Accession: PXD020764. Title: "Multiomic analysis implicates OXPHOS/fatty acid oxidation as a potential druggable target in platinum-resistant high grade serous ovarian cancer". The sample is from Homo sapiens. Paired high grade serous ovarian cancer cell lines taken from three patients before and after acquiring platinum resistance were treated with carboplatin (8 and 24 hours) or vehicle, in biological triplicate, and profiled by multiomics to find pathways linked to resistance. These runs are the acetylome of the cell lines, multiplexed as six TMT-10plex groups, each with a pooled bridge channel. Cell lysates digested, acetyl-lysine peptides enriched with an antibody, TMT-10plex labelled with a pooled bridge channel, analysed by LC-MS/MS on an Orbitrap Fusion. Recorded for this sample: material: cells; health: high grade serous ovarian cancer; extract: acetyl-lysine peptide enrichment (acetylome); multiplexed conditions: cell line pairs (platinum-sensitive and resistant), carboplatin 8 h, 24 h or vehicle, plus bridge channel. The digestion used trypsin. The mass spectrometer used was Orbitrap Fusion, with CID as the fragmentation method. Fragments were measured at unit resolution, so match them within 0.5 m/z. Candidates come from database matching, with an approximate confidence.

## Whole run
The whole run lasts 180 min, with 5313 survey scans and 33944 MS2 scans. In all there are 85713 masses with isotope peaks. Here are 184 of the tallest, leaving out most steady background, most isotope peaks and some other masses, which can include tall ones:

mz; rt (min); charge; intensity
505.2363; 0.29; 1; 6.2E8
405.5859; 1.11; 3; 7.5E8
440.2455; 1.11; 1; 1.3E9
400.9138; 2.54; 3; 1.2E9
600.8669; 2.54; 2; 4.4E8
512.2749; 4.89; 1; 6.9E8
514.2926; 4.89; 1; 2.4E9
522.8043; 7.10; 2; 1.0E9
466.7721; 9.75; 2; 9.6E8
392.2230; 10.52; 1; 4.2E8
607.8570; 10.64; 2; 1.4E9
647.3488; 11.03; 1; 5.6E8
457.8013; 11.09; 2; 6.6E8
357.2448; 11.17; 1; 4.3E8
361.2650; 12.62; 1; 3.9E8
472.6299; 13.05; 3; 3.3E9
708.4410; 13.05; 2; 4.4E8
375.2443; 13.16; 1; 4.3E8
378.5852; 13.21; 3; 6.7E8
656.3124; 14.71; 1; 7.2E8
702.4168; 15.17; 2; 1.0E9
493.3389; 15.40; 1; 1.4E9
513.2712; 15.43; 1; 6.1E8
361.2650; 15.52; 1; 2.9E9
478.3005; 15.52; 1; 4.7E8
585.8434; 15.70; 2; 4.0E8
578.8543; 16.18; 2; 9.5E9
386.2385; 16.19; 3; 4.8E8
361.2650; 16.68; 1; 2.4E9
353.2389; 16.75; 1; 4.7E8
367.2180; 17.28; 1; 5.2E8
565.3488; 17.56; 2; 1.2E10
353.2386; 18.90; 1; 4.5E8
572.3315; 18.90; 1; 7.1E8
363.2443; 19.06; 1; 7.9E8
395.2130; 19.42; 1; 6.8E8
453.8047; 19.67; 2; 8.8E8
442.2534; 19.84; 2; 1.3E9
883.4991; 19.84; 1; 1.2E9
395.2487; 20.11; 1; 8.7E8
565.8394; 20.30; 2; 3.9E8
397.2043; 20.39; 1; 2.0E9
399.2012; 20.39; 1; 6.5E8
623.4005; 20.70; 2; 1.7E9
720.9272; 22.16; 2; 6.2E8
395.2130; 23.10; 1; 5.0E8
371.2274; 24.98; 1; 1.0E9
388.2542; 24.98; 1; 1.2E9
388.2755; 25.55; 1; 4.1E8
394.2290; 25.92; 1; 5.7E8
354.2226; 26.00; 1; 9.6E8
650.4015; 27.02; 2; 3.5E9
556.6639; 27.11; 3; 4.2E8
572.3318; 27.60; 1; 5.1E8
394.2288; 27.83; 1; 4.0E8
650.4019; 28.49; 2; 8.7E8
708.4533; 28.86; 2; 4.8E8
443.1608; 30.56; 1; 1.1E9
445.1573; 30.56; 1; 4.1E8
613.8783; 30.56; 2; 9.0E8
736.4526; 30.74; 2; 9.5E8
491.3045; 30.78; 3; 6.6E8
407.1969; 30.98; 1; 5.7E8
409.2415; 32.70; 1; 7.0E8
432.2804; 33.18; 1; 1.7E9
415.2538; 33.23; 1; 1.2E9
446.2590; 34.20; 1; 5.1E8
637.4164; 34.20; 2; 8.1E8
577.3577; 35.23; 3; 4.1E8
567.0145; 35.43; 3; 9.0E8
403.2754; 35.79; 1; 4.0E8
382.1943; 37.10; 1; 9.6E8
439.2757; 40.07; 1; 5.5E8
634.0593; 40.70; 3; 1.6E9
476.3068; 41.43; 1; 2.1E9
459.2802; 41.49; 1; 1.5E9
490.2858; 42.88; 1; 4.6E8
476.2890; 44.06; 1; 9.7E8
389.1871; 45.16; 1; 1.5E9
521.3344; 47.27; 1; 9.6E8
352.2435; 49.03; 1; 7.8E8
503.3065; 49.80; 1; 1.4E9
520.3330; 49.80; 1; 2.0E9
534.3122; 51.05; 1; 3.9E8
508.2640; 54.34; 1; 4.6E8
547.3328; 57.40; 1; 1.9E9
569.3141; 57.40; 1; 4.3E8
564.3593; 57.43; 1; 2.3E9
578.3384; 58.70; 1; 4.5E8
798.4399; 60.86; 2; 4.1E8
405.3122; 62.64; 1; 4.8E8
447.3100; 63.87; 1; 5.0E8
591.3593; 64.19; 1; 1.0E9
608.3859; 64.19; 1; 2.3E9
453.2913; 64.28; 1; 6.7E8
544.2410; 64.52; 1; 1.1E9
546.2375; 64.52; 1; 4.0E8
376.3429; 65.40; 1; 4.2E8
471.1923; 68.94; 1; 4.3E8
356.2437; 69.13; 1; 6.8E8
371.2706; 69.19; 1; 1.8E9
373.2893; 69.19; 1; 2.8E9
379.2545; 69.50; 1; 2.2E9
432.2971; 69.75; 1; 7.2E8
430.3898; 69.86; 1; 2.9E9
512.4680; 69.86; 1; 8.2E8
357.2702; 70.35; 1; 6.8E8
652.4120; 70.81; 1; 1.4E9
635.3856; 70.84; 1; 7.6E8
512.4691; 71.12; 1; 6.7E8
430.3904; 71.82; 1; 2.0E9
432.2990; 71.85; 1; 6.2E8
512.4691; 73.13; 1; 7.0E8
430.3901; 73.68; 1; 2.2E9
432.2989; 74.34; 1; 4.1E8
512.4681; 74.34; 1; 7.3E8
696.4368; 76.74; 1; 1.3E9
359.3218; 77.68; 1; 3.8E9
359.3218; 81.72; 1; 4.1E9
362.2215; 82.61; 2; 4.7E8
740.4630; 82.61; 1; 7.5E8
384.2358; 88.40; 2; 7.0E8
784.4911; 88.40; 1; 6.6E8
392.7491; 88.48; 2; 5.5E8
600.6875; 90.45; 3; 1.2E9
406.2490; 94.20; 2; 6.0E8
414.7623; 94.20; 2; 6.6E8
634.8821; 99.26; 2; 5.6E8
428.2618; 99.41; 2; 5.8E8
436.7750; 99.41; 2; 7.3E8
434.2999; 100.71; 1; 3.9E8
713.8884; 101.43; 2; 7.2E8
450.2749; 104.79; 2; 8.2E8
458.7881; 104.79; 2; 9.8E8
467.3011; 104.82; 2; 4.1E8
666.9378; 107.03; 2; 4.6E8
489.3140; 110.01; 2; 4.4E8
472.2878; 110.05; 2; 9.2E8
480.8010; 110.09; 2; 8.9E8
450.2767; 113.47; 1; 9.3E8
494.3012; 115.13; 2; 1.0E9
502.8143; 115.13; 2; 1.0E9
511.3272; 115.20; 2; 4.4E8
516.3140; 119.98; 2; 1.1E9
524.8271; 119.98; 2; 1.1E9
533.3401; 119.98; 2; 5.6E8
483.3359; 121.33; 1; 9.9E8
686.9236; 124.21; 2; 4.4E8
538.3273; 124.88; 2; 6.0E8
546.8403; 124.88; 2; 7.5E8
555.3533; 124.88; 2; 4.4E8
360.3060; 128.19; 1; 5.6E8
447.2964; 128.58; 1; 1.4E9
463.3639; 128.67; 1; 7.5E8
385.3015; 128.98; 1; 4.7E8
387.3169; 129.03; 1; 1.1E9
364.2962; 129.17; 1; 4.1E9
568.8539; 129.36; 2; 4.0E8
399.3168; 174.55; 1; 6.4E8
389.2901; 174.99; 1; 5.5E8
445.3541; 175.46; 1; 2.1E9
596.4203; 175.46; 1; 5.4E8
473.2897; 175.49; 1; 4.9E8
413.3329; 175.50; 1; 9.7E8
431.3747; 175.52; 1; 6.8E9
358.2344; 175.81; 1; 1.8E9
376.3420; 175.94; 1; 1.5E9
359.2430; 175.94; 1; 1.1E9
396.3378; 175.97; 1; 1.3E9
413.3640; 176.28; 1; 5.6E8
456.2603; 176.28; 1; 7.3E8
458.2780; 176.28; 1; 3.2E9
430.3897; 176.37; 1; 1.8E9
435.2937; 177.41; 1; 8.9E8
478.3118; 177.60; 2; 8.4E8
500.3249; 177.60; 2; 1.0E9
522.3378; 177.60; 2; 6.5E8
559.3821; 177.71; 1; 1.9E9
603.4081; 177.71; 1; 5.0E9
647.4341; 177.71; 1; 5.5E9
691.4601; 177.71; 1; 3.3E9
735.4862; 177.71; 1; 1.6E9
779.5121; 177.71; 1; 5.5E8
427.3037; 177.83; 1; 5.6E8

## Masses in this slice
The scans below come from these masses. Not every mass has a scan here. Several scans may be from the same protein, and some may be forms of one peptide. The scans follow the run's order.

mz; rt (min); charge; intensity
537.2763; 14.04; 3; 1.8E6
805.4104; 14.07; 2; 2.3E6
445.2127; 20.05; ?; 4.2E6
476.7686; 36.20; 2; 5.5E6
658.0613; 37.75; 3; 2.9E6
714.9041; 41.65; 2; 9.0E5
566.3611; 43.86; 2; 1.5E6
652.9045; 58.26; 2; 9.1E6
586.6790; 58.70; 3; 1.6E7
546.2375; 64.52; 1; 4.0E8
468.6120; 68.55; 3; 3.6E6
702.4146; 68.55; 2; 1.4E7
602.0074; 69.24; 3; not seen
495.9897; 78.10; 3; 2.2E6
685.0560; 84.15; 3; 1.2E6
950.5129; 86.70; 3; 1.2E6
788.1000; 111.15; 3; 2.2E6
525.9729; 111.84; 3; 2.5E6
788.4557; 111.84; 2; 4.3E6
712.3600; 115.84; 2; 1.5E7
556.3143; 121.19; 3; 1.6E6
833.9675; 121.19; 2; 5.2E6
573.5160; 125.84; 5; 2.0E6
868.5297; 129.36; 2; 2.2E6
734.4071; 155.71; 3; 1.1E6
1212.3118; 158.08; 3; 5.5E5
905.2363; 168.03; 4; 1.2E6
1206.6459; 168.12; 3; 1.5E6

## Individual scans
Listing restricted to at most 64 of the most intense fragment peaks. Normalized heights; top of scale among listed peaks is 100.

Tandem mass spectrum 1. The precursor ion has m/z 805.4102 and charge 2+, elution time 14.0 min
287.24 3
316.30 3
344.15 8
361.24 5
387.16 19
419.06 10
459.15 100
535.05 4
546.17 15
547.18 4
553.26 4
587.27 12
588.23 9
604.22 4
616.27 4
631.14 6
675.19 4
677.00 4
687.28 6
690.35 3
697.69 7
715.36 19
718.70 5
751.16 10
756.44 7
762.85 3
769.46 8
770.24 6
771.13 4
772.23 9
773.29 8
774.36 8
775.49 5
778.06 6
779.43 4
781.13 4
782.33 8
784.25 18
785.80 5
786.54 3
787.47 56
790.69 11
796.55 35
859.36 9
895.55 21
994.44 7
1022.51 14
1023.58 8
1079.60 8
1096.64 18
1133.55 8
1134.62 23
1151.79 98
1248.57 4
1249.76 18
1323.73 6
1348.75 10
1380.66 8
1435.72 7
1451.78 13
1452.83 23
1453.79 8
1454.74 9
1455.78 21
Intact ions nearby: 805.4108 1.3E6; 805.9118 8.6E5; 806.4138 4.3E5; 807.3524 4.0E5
Peptide: [TMT6plex]-GGDQQSGYGK[Acetyl]VSR
Reliability: 0.99
Source protein: a variant or close relative of Heterogeneous nuclear ribonucleoprotein D0 (HNRNPD, Q14103)
Marked peaks: y3 361.24; y8 895.55; y10 1151.79; y12 1323.73; b1 287.24; b2 344.15; b3 459.15; b4 587.27; b5 715.36; b7 859.36; b8 1022.51; b9 1079.60; b10 1249.76; b11 1348.75; b12 1435.72; y10-H2O 1133.55; y10-NH3 1134.62; y11-H2O 1248.57; b6-H2O 784.25; a2 316.30; a5 687.28; a6 774.36; a8 994.44; parent-H2O(2+) 796.55

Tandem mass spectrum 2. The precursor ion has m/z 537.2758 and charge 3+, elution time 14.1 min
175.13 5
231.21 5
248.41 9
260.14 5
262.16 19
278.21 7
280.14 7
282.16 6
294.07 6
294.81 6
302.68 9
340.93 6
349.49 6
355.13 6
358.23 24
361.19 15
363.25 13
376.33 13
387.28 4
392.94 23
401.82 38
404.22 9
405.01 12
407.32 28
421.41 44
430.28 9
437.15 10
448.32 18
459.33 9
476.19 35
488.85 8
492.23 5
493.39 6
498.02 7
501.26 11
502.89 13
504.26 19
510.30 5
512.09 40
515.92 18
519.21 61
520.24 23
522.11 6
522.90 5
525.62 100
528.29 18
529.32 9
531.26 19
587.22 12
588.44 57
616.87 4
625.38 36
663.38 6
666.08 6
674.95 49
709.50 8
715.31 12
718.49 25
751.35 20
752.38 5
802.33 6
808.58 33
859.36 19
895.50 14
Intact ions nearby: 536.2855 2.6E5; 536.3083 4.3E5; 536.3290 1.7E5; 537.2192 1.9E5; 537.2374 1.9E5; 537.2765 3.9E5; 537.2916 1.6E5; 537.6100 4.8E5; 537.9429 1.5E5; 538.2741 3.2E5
Same neutral mass as scan 1, at another charge and at about the same time. Recurring here: that scan's b3, b4, b5, b7, y3 and y8.
Peptide: [TMT6plex]-GGDQQSGYGK[Acetyl]VSR
Reliability: 0.99
Source protein: a variant or close relative of Heterogeneous nuclear ribonucleoprotein D0 (HNRNPD, Q14103)
Marked peaks: y1 175.13; y2 262.16; y3 361.19; y5 588.44; y5(2+) 294.81; y6 751.35; y6(2+) 376.33; y7 808.58; y7(2+) 405.01; y8 895.50; y8(2+) 448.32; b3 459.33; b4 587.22; b5 715.31; b6 802.33; b6(2+) 401.82; b7 859.36; b7(2+) 430.28; b10(2+) 625.38; b11(2+) 674.95; b12(2+) 718.49; b7-H2O(2+) 421.41; b8-H2O(2+) 502.89; b12-H2O(2+) 709.50; b8(2+) or y9(2+) 512.09; y6 iso1 752.38

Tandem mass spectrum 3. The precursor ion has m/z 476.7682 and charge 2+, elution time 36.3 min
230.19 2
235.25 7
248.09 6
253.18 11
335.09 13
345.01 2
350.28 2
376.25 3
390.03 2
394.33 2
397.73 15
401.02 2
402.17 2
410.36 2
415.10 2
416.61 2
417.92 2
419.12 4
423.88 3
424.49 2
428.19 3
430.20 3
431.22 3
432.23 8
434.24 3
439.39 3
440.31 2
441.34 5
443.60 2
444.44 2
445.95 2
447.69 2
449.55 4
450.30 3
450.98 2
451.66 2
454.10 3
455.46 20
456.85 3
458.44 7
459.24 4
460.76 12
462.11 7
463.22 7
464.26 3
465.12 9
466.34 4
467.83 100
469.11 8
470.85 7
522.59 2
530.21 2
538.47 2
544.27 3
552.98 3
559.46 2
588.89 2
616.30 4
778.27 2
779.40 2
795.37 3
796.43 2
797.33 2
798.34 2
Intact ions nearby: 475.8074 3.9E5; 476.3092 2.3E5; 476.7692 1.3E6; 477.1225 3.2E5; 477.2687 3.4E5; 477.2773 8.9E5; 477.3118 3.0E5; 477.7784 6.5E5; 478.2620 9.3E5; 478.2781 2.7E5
Peptide: unknown

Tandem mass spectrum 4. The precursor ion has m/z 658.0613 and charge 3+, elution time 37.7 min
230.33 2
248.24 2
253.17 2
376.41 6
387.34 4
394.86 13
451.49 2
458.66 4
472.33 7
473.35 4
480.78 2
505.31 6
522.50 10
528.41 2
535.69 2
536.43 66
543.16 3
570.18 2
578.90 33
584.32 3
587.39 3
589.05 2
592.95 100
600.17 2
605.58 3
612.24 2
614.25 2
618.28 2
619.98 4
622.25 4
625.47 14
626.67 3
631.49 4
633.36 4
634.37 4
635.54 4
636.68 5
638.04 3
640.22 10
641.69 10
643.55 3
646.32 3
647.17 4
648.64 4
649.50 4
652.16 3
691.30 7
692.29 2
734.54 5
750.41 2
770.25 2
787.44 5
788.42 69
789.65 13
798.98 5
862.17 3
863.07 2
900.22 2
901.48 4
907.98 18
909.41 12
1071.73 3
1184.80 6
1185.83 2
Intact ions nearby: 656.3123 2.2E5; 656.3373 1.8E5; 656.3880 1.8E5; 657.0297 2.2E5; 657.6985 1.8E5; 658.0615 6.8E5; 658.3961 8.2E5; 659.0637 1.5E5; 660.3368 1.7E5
Peptide: [TMT6plex]-K[TMT6plex]GEK[Acetyl]QIPGEEK[TMT6plex]
Reliability: 0.99
Source protein: Bromodomain-containing protein 7 (BRD7, Q9NPI1)
Marked peaks: y1 376.41; y2 505.31; y3 634.37; y4 691.30; y5 788.42; y5(2+) 394.86; y6 901.48; b1 587.39; b5 1071.73; b5(2+) 536.43; b6 1184.80; b6(2+) 592.95; b7(2+) 641.69; b9(2+) 734.54; b10(2+) 798.98; y4 iso1 692.29; b6 iso1 1185.83

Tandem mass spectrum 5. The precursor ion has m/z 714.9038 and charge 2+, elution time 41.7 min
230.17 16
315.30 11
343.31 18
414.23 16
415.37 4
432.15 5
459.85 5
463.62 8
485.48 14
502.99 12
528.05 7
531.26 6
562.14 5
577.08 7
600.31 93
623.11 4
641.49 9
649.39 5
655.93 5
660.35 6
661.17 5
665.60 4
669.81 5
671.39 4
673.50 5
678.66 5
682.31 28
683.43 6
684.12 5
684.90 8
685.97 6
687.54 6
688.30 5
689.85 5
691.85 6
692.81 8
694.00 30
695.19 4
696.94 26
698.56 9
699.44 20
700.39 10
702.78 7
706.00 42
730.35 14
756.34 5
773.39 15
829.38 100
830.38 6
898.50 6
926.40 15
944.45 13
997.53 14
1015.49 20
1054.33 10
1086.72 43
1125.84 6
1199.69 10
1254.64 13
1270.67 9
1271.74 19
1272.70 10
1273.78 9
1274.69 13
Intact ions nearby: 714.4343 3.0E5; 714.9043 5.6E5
Peptide: [TMT6plex]-LAADVGK[Acetyl]AGAER
Reliability: 0.99
Source protein: ADP/ATP translocase 2 (SLC25A5, P05141)
Marked peaks: y4 432.15; y7 730.35; y8 829.38; y9 944.45; y10 1015.49; y11 1086.72; b1 343.31; b2 414.23; b3 485.48; b4 600.31; b5 699.44; b6 756.34; b8 997.53; b11 1254.64; b5-NH3 682.31; a1 315.30; a5 671.39; a7 898.50; y9-H2O or b7 926.40; parent-H2O(2+) 706.00; b5-NH3 iso1 683.43; b5 iso1 700.39; y8 iso1 830.38

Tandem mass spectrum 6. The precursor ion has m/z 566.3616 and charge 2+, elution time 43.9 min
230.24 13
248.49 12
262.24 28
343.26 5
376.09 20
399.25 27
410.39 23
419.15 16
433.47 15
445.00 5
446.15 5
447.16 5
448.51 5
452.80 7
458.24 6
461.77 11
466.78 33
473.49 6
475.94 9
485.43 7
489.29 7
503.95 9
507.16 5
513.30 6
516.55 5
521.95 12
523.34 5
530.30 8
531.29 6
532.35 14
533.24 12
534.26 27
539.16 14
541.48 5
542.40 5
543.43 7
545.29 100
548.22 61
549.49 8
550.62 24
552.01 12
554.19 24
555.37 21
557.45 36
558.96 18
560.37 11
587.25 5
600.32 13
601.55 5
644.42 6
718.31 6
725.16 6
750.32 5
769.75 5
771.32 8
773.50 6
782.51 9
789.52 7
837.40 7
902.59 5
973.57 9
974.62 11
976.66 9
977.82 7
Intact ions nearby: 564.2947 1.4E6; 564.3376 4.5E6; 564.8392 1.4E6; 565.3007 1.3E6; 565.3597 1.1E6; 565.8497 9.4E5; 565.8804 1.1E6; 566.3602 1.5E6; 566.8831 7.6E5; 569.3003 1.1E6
Relative to scan 5, this peptide measures about 297.08 Da lighter. Recurring here: that scan's b1, b3 and b4. Moved by the same mass: that scan's y7 to 433.47 (y2 here), y8 to 532.35 (y3 here), y10 to 718.31 (y5 here), y11 to 789.52 (y6 here).
Peptide: [TMT6plex]-LAADVGK[TMT6plex]
Reliability: 0.90
Source protein: ADP/ATP translocase 2 (SLC25A5, P05141) (or a close relative)
Marked peaks: y1 376.09; y2 433.47; y3 532.35; y5 718.31; y6 789.52; b1 343.26; b3 485.43; b4 600.32; parent-H2O(2+) 557.45

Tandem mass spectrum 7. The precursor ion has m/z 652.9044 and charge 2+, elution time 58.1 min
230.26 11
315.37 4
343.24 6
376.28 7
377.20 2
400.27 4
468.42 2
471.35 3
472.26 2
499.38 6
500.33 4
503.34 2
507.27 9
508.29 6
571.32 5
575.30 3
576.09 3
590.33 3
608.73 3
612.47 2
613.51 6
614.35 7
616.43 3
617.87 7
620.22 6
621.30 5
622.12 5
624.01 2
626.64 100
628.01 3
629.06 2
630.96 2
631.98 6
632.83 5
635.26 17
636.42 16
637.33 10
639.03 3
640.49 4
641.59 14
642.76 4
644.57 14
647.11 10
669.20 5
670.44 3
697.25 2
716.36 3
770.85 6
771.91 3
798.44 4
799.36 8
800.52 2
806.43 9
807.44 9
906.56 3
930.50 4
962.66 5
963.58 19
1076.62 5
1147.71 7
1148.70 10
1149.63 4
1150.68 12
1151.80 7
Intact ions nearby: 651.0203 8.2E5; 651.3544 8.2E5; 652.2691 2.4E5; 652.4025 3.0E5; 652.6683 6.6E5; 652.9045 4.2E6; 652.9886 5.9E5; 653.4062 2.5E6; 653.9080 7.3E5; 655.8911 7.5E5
Peptide: [TMT6plex]-LGVK[Acetyl]EMK[TMT6plex]
Reliability: 0.99
Source protein: Charged multivesicular body protein 5 (CHMP5, Q9NZZ3)
Marked peaks: y1 376.28; y2 507.27; y4 806.43; y6 962.66; b1 343.24; b2 400.27; b3 499.38; b5 798.44; a3 471.35

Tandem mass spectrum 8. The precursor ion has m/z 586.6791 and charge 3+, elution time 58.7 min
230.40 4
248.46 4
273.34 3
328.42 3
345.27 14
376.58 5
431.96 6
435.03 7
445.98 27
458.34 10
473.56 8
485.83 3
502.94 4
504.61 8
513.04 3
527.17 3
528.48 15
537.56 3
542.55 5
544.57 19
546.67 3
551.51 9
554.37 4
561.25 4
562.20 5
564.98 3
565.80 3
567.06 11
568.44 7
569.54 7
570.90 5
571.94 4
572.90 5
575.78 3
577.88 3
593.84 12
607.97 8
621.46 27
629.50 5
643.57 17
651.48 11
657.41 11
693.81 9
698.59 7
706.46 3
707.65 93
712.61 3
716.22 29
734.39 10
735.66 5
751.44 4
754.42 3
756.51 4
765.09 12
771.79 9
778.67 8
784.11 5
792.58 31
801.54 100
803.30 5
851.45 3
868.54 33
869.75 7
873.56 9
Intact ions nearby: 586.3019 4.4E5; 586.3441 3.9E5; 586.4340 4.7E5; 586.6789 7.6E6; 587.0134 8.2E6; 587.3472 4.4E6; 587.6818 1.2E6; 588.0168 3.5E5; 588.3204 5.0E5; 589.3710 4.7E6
Peptide: [TMT6plex]-DLYIRPNIAQK[Acetyl]R
Reliability: 0.99
Source protein: FACT complex subunit SPT16 (SUPT16H, Q9Y5B9)
Marked peaks: y3 473.56; y4 544.57; y5 657.41; y7 868.54; y8(2+) 513.04; b2 458.34; b3 621.46; b4 734.39; b5(2+) 445.98; b7(2+) 551.51; b8(2+) 607.97; b9(2+) 643.57; b11(2+) 792.58; b5-NH3 873.56; y2 or b1 345.27; y11(2+) or b10(2+) 707.65

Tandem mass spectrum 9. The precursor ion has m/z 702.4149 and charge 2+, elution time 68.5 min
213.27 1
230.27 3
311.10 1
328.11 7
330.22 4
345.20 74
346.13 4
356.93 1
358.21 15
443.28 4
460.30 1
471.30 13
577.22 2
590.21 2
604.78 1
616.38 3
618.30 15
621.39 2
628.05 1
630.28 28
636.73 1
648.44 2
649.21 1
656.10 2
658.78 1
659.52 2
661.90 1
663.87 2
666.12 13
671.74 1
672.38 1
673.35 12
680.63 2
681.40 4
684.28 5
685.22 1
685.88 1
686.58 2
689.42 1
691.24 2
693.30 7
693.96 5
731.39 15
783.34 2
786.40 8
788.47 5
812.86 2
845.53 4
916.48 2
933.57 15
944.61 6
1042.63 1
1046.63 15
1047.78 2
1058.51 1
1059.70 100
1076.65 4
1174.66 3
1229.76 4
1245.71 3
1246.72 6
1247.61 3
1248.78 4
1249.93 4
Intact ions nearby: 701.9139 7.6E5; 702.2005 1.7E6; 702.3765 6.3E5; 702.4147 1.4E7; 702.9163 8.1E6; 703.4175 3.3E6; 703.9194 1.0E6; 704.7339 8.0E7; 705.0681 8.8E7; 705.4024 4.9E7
Peptide: [TMT6plex]-QIFLGGVDK[Acetyl]R
Reliability: 0.99
Source protein: ADP/ATP translocase 2 (SLC25A5, P05141)
Marked peaks: y2 345.20; y5 616.38; y6 673.35; y7 786.40; y8 933.57; y9 1046.63; b1 358.21; b2 471.30; b3 618.30; b4 731.39; b5 788.47; b6 845.53; b7 944.61; b8 1059.70; b9 1229.76; a1 330.22; parent-H2O(2+) 693.30; y9 iso1 1047.78

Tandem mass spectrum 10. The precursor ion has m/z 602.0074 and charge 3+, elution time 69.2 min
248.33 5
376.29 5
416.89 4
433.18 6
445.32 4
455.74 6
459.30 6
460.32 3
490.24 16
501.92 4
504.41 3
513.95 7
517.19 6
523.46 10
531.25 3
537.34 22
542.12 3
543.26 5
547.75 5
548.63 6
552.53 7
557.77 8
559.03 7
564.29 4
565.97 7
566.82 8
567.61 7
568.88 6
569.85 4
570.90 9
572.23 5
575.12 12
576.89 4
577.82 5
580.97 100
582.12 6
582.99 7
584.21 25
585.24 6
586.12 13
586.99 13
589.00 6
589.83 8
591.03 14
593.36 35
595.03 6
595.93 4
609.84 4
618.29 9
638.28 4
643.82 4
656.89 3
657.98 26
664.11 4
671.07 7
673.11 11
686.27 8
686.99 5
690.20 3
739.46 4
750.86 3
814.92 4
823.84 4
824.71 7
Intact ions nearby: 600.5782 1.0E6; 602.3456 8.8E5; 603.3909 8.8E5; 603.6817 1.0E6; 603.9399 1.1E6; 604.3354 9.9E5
Peptide: [TMT6plex]-HLIEMGYLQGGK[TMT6plex]
Reliability: 0.50
Source protein: N-acylneuraminate cytidylyltransferase (CMAS, Q8NFW8), if the peptide is right
Marked peaks: y1 376.29; y2 433.18; y3 490.24; y4 618.29; b3 593.36; b7(2+) 537.34; b9(2+) 657.98

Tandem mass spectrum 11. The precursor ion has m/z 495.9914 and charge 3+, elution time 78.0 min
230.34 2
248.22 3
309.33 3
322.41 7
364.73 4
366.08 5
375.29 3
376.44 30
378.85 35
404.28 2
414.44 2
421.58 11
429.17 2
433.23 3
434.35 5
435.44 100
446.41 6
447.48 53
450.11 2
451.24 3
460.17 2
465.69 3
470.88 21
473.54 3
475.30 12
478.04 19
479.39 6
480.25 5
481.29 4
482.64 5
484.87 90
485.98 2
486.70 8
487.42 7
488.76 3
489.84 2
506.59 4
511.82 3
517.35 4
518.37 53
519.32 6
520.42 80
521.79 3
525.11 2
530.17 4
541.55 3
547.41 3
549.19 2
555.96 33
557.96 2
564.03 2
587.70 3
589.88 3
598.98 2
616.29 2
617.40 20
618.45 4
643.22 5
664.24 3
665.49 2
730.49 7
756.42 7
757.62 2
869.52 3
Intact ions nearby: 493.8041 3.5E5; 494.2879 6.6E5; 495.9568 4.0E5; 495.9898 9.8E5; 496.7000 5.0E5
Peptide: [TMT6plex]-YHLLLVAAK[TMT6plex]
Reliability: 0.99
Source protein: Ras GTPase-activating-like protein IQGAP3 (IQGAP3, Q86VI3)
Marked peaks: y1 376.44; y2 447.48; y3 518.37; y4 617.40; y4(2+) 309.33; y5 730.49; b4 756.42; b4(2+) 378.85; b5 869.52; b5(2+) 435.44; b6(2+) 484.87; b7(2+) 520.42; b8(2+) 555.96; y3 iso1 519.32; y4 iso1 618.45; b4 iso1 757.62

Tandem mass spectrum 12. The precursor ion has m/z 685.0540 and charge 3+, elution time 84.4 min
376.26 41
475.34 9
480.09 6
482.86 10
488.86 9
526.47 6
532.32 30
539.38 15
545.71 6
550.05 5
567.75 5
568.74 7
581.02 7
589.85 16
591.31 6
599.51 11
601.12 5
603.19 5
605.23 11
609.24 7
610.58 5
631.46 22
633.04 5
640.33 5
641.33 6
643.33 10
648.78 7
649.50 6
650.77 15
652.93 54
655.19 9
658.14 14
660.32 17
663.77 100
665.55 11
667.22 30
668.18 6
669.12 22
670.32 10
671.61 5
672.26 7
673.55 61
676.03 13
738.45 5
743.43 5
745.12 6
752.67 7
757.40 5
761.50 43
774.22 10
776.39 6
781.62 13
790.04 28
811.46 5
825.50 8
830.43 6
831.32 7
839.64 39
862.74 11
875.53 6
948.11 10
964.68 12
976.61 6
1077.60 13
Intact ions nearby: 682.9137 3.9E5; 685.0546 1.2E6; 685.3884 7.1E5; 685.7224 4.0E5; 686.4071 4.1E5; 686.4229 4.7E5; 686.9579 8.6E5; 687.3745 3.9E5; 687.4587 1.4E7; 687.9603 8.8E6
Peptide: [TMT6plex]-FC[Carbamidomethyl]SLGK[Acetyl]ITTNQGVK[TMT6plex]
Reliability: 0.99
Source protein: Ubiquitin carboxyl-terminal hydrolase 1 (USP1, O94782)
Marked peaks: y1 376.26; y2 475.34; y3 532.32; y4 660.32; y6 875.53; y7 976.61; y7(2+) 488.86; b6(2+) 482.86; b7 1077.60; b7(2+) 539.38; b8(2+) 589.85; b9(2+) 640.33; b11(2+) 761.50; b12(2+) 790.04; b13(2+) 839.64; y4-NH3 643.33; y5-NH3 757.40; b5-H2O 776.39; b9-H2O(2+) 631.46

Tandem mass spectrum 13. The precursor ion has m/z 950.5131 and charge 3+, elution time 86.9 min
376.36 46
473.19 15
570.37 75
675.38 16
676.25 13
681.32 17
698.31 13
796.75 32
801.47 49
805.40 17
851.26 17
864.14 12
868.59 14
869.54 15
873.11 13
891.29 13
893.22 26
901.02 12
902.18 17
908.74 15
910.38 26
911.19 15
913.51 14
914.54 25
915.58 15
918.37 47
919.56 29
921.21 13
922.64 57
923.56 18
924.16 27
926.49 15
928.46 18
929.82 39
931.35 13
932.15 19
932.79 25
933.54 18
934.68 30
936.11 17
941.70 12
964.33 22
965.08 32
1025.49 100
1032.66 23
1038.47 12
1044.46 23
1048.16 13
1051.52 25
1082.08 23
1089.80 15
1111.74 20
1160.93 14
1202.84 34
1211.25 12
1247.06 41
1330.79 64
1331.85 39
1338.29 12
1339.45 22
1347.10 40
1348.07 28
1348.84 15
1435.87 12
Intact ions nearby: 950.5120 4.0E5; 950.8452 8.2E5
Peptide: [TMT6plex]-QATVGDINTERPGMLDFTGK[Acetyl]AK[TMT6plex]
Reliability: 0.99
Source protein: Acyl-CoA-binding protein (DBI, P07108)
Marked peaks: y1 376.36; y6 922.64; y11 1435.87; y12(2+) 796.75; y16(2+) 1025.49; y19(2+) 1160.93; y20(2+) 1211.25; y21(2+) 1247.06; b6 801.47; b7 914.54; b17(2+) 1038.47; b7 iso1 915.58; y6 iso1 923.56

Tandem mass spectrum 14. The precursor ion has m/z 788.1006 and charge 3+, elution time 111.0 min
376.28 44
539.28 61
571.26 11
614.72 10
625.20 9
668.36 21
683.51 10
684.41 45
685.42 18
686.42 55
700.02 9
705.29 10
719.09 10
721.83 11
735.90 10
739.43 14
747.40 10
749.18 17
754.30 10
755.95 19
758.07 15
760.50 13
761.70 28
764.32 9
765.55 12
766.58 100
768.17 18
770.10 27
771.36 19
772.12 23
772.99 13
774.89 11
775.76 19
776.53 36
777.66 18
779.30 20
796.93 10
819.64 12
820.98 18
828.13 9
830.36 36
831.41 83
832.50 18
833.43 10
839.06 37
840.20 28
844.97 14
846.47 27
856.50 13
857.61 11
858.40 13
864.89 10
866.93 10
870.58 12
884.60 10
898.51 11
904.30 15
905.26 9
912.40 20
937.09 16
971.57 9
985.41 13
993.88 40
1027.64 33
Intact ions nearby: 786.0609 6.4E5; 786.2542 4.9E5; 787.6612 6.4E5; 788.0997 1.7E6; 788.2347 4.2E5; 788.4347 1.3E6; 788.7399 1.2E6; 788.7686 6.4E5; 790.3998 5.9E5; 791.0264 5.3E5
Peptide: [TMT6plex]-NQVIFPVSYNDK[Acetyl]FYK[TMT6plex]
Reliability: 0.99
Source protein: N-alpha-acetyltransferase 50 (NAA50, Q9GZZ1)
Marked peaks: y1 376.28; y2 539.28; y3 686.42; y4 856.50; y5 971.57; y10(2+) 766.58; b3 571.26; b4 684.41; b5 831.41; b7 1027.64; b12(2+) 839.06; b13(2+) 912.40; b14(2+) 993.88; y8(2+) or y3-H2O 668.36; b4 iso1 685.42; b5 iso1 832.50

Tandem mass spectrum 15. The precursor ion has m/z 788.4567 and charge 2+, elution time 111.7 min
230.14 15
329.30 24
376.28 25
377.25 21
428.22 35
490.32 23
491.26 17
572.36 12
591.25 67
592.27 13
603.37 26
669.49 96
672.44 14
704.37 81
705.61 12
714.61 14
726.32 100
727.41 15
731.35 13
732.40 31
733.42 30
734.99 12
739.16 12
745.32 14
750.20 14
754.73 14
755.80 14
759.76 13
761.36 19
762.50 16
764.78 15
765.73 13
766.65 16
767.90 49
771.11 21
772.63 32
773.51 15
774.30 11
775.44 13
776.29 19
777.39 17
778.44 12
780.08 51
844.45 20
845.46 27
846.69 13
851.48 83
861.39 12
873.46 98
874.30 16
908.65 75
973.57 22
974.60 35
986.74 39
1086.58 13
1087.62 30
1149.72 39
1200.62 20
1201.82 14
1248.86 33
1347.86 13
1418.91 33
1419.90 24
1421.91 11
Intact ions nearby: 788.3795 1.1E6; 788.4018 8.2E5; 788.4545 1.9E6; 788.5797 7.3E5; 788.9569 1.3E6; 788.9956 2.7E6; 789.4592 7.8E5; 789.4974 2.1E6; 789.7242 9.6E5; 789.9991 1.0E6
Peptide: [TMT6plex]-FLLELQISNNR
Reliability: 0.90
Source protein: Ribonuclease inhibitor (RNH1, P13489)
Marked peaks: y6 731.35; y7 844.45; y9 1086.58; b1 377.25; b4 732.40; b5 845.46; b2 or y4 490.32; b3 or y5 603.37; b6 or y8 973.57

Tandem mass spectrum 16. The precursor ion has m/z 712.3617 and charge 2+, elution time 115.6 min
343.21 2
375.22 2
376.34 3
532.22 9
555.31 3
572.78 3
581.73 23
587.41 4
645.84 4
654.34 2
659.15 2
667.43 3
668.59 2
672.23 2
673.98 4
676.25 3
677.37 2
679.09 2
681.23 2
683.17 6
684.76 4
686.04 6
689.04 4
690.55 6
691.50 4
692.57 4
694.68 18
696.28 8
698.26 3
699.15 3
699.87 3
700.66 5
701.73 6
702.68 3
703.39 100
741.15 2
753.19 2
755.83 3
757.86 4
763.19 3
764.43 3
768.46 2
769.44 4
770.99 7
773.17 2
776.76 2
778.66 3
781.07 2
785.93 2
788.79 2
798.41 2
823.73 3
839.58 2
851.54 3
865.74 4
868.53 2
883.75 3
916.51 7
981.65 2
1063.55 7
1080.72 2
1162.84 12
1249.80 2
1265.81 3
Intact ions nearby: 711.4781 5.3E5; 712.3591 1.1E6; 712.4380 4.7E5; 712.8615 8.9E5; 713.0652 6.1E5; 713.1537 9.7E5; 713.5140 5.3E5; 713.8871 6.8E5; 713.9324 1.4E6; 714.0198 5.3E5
Peptide: none found

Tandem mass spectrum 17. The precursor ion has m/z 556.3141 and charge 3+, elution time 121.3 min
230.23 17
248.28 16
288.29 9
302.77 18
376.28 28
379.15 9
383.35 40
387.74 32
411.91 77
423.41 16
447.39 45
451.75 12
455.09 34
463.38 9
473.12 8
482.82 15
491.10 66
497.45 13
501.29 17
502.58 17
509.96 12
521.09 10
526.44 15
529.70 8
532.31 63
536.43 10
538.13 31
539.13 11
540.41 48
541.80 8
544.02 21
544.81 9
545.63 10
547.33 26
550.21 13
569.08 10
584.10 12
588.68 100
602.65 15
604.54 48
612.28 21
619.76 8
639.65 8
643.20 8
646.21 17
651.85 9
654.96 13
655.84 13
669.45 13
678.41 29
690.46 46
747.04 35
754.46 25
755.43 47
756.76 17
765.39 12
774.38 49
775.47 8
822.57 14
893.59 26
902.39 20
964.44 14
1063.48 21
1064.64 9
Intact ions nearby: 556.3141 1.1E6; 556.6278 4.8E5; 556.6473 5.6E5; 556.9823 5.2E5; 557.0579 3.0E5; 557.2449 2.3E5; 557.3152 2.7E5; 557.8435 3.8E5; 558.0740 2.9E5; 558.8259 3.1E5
Peptide: [TMT6plex]-AFFK[Acetyl]GAWSNVLR
Reliability: 0.99
Source protein: ADP/ATP translocase 2 (SLC25A5, P05141) (or a close relative)
Marked peaks: y2 288.29; y4 501.29; y5 588.68; y6 774.38; y6(2+) 387.74; y7(2+) 423.41; y8 902.39; y8(2+) 451.75; b4 765.39; b4(2+) 383.35; b5 822.57; b5(2+) 411.91; b6 893.59; b6(2+) 447.39; b7(2+) 540.41; b8(2+) 584.10; b10(2+) 690.46; b11(2+) 747.04; y6 iso1 775.47

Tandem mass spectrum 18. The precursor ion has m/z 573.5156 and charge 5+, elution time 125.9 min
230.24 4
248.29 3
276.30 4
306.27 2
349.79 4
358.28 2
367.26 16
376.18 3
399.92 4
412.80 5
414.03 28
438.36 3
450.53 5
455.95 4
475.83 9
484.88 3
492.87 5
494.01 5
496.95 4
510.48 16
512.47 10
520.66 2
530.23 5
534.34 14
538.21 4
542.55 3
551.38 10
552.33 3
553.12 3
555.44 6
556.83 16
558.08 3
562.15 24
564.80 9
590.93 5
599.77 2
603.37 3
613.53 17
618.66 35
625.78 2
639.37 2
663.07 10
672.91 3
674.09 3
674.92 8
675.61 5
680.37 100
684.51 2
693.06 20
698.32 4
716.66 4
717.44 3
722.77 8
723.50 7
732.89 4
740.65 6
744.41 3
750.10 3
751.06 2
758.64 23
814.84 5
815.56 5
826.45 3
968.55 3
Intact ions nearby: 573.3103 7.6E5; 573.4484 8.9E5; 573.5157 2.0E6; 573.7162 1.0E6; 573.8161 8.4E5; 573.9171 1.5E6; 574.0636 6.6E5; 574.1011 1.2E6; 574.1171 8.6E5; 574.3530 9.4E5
Peptide: [TMT6plex]-HALFQPC[Carbamidomethyl]DGEMIIVLHFHLK[TMT6plex]
Reliability: 0.99
Source protein: FACT complex subunit SPT16 (SUPT16H, Q9Y5B9)
Marked peaks: y1 376.18; y6(2+) 512.47; y7(2+) 562.15; y8(2+) 618.66; b1 367.26; b2 438.36; b3 551.38; b4 698.32; b5 826.45; b5(2+) 414.03; b10(2+) 693.06; b11(2+) 758.64; y15(3+) or b4-H2O 680.37; b3 iso1 552.33

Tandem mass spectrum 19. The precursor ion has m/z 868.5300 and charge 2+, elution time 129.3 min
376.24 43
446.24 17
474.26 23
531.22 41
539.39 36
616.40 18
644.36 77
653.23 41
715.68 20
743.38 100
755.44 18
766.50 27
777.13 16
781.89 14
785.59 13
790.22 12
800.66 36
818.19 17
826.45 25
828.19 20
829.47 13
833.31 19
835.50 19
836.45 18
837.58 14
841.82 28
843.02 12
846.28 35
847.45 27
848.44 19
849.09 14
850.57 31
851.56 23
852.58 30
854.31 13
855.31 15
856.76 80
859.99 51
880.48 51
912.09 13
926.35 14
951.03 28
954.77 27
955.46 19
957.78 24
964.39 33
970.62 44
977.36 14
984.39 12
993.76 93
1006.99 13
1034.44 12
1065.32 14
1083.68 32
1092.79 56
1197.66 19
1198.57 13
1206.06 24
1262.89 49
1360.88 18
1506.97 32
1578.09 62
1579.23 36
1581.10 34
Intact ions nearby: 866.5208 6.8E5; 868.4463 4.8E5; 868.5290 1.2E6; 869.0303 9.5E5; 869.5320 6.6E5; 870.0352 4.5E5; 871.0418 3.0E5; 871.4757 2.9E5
Peptide: [TMT6plex]-PFGLVINLNYK[TMT6plex]
Reliability: 0.99
Source protein: Translocon-associated protein subunit alpha (SSR1, P43307)
Marked peaks: y1 376.24; y2 539.39; y3 653.23; y4 766.50; y5 880.48; y6 993.76; y7 1092.79; y9 1262.89; b2 474.26; b3 531.22; b4 644.36; b5 743.38; b6 856.76; b7 970.62; b8 1083.68; b9 1197.66; b10 1360.88; a2 446.24; a4 616.40; b9 iso1 1198.57

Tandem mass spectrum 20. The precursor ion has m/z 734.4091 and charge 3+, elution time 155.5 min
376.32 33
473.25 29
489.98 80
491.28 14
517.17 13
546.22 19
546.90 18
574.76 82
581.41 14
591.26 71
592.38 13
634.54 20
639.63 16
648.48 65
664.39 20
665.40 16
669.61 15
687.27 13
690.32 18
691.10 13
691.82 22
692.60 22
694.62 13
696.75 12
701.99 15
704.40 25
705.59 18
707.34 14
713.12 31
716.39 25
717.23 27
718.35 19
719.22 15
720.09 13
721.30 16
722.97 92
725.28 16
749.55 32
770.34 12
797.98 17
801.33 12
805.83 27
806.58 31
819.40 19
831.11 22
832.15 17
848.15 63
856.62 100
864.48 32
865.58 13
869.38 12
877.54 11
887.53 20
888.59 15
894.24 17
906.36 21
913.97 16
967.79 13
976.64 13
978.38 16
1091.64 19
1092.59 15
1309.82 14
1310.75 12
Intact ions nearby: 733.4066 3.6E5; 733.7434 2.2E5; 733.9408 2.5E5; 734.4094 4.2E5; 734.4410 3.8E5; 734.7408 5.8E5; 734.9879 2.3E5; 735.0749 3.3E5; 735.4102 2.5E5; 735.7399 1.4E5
Peptide: [TMT6plex]-GMVFSINLGFSDLTNK[TMT6plex]
Reliability: 0.99
Source protein: FACT complex subunit SPT16 (SUPT16H, Q9Y5B9)
Marked peaks: y1 376.32; y3 591.26; y4 704.40; y5 819.40; y6 906.36; y10(2+) 669.61; b3 517.17; b4 664.39; b6 864.48; b7 978.38; b8 1091.64; b8(2+) 546.22; b9(2+) 574.76; b10(2+) 648.48; b11(2+) 691.82; b12(2+) 749.55; b13(2+) 805.83; b14(2+) 856.62; y2-NH3 473.25; b7(2+) or y2 489.98; y3 iso1 592.38; b6 iso1 865.58; b8 iso1 1092.59

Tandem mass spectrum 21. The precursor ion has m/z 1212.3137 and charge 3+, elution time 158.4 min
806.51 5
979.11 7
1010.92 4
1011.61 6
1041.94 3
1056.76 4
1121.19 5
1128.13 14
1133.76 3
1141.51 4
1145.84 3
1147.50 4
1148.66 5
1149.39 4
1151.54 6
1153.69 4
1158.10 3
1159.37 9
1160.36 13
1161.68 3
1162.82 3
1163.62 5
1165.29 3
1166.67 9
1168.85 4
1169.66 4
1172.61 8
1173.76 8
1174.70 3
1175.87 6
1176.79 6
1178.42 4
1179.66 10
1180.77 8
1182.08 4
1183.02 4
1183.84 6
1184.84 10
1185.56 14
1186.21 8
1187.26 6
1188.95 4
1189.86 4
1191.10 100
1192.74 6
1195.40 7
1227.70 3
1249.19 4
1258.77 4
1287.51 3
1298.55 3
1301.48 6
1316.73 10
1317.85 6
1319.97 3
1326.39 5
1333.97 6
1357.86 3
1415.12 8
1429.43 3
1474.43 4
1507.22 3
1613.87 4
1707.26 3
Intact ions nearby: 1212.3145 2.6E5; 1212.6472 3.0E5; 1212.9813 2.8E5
Peptide: [TMT6plex]-QATFEYSFIPAEPM[Oxidation]GGRPFGLVINLNYK[TMT6plex] isolated at M+1
Reliability: 0.45
Source protein: Translocon-associated protein subunit alpha (SSR1, P43307), if the peptide is right
Marked peaks: y19(2+) 1159.37; b5 806.51; b9 1316.73; b12 1613.87; b8-H2O 1185.56; b9 iso1 1317.85

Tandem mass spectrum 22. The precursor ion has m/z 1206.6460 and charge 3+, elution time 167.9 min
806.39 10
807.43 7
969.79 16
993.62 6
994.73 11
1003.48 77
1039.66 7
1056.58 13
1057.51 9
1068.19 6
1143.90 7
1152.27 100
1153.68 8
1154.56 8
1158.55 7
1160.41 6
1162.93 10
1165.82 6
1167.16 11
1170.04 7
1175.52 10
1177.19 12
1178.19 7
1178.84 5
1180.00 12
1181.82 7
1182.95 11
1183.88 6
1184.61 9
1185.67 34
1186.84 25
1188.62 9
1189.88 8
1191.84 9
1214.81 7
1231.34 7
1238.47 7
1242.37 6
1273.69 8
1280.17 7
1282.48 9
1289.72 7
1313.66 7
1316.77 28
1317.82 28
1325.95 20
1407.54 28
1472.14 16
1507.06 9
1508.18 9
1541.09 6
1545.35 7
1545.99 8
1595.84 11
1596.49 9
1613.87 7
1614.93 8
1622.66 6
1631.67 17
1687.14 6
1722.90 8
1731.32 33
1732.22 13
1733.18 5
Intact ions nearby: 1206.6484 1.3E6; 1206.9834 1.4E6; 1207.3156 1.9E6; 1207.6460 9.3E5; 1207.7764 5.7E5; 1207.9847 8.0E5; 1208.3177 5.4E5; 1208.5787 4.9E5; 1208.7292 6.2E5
Peptide: [TMT6plex]-QATFEYSFIPAEPMGGRPFGLVINLNYK[TMT6plex]
Reliability: 0.90
Source protein: Translocon-associated protein subunit alpha (SSR1, P43307)
Marked peaks: y6 993.62; y11 1507.06; y16(2+) 1003.48; b5 806.39; b9 1316.77; b12 1613.87; b19(2+) 1178.84; b7-NH3 1039.66; b8-H2O 1185.67; b16-H2O(2+) or b6 969.79; b7 or b17(2+) 1056.58; b5 iso1 807.43; b8-H2O iso1 1186.84; b9 iso1 1317.82; y11 iso1 1508.18; b12 iso1 1614.93

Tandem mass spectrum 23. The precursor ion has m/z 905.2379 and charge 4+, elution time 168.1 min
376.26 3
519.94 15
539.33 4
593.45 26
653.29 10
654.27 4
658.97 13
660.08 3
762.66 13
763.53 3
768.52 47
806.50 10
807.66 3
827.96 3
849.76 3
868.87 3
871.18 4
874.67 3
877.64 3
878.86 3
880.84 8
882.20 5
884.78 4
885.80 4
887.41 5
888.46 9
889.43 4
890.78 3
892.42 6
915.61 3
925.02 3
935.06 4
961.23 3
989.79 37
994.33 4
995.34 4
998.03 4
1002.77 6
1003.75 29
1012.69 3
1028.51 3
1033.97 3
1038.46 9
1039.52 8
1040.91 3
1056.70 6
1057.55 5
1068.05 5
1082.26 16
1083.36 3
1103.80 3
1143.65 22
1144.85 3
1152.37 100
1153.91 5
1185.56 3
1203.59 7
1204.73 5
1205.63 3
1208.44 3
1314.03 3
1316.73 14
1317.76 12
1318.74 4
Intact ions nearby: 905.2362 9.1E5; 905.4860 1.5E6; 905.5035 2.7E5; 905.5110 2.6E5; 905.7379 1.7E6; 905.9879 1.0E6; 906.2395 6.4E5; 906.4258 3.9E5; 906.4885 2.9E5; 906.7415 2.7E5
Compared with scan 19, this peptide measures about 1881.88 Da heavier. Recurring here: that scan's y1, y2 and y3.
Peptide: [TMT6plex]-QATFEYSFIPAEPMGGRPFGLVINLNYK[TMT6plex]
Reliability: 0.90
Source protein: Translocon-associated protein subunit alpha (SSR1, P43307)
Marked peaks: y1 376.26; y2 539.33; y3 653.29; y19(3+) 768.52; y20(2+) 1208.44; b5 806.50; b8 1203.59; b9 1316.73; b9(2+) 658.97; b7-H2O 1038.46; y3 iso1 654.27; b5 iso1 807.66; b8 iso1 1204.73; b9 iso1 1317.76

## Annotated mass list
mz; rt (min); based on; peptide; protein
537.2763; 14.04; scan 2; [TMT6plex]-GGDQQSGYGK[Acetyl]VSR; a variant or close relative of HNRNPD
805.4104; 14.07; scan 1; [TMT6plex]-GGDQQSGYGK[Acetyl]VSR; a variant or close relative of HNRNPD
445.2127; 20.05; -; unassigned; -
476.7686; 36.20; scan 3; unassigned; -
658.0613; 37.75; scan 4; [TMT6plex]-K[TMT6plex]GEK[Acetyl]QIPGEEK[TMT6plex]; BRD7
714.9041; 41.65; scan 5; [TMT6plex]-LAADVGK[Acetyl]AGAER; SLC25A5
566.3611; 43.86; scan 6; [TMT6plex]-LAADVGK[TMT6plex]; SLC25A5 (or a close relative)
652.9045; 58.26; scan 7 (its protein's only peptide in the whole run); [TMT6plex]-LGVK[Acetyl]EMK[TMT6plex]; CHMP5 (rests on one peptide)
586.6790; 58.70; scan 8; [TMT6plex]-DLYIRPNIAQK[Acetyl]R; SUPT16H
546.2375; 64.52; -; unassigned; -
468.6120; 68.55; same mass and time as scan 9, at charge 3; [TMT6plex]-QIFLGGVDK[Acetyl]R; SLC25A5
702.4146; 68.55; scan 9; [TMT6plex]-QIFLGGVDK[Acetyl]R; SLC25A5
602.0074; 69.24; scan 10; [TMT6plex]-HLIEMGYLQGGK[TMT6plex] (uncertain); CMAS, if the peptide is right
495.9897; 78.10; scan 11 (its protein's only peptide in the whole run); [TMT6plex]-YHLLLVAAK[TMT6plex]; IQGAP3 (rests on one peptide)
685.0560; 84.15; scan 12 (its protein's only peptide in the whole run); [TMT6plex]-FC[Carbamidomethyl]SLGK[Acetyl]ITTNQGVK[TMT6plex]; USP1 (rests on one peptide)
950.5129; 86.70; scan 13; [TMT6plex]-QATVGDINTERPGMLDFTGK[Acetyl]AK[TMT6plex]; DBI
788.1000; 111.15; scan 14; [TMT6plex]-NQVIFPVSYNDK[Acetyl]FYK[TMT6plex]; NAA50
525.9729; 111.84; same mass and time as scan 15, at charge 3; [TMT6plex]-FLLELQISNNR; RNH1
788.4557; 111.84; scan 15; [TMT6plex]-FLLELQISNNR; RNH1
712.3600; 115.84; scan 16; unassigned; -
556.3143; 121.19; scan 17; [TMT6plex]-AFFK[Acetyl]GAWSNVLR; SLC25A5 (or a close relative)
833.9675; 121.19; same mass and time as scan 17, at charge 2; [TMT6plex]-AFFK[Acetyl]GAWSNVLR; SLC25A5 (or a close relative)
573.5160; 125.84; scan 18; [TMT6plex]-HALFQPC[Carbamidomethyl]DGEMIIVLHFHLK[TMT6plex]; SUPT16H
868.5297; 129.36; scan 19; [TMT6plex]-PFGLVINLNYK[TMT6plex]; SSR1
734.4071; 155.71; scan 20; [TMT6plex]-GMVFSINLGFSDLTNK[TMT6plex]; SUPT16H
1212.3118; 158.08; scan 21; [TMT6plex]-QATFEYSFIPAEPM[Oxidation]GGRPFGLVINLNYK[TMT6plex] isolated at M+1 (only a guess); SSR1, if the peptide is right
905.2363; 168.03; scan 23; [TMT6plex]-QATFEYSFIPAEPMGGRPFGLVINLNYK[TMT6plex]; SSR1
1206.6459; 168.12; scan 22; [TMT6plex]-QATFEYSFIPAEPMGGRPFGLVINLNYK[TMT6plex]; SSR1

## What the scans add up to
- Scans 5, 6, 9 and 17: 4 peptides of ADP/ATP translocase 2 (SLC25A5, P05141). These scans cover residues 97-106, 141-152 and 269-280 of its 298 residues. 2 of the peptides could also come from a close relative.
- Scans 8, 18 and 20: 3 peptides of FACT complex subunit SPT16 (SUPT16H, Q9Y5B9). These scans cover residues 374-389, 664-675 and 706-725 of its 1047 residues.
- Scans 19, 22 and 23: 2 peptides of Translocon-associated protein subunit alpha (SSR1, P43307). These scans cover residues 151-178 of its 286 residues. Scan 21 may belong here too.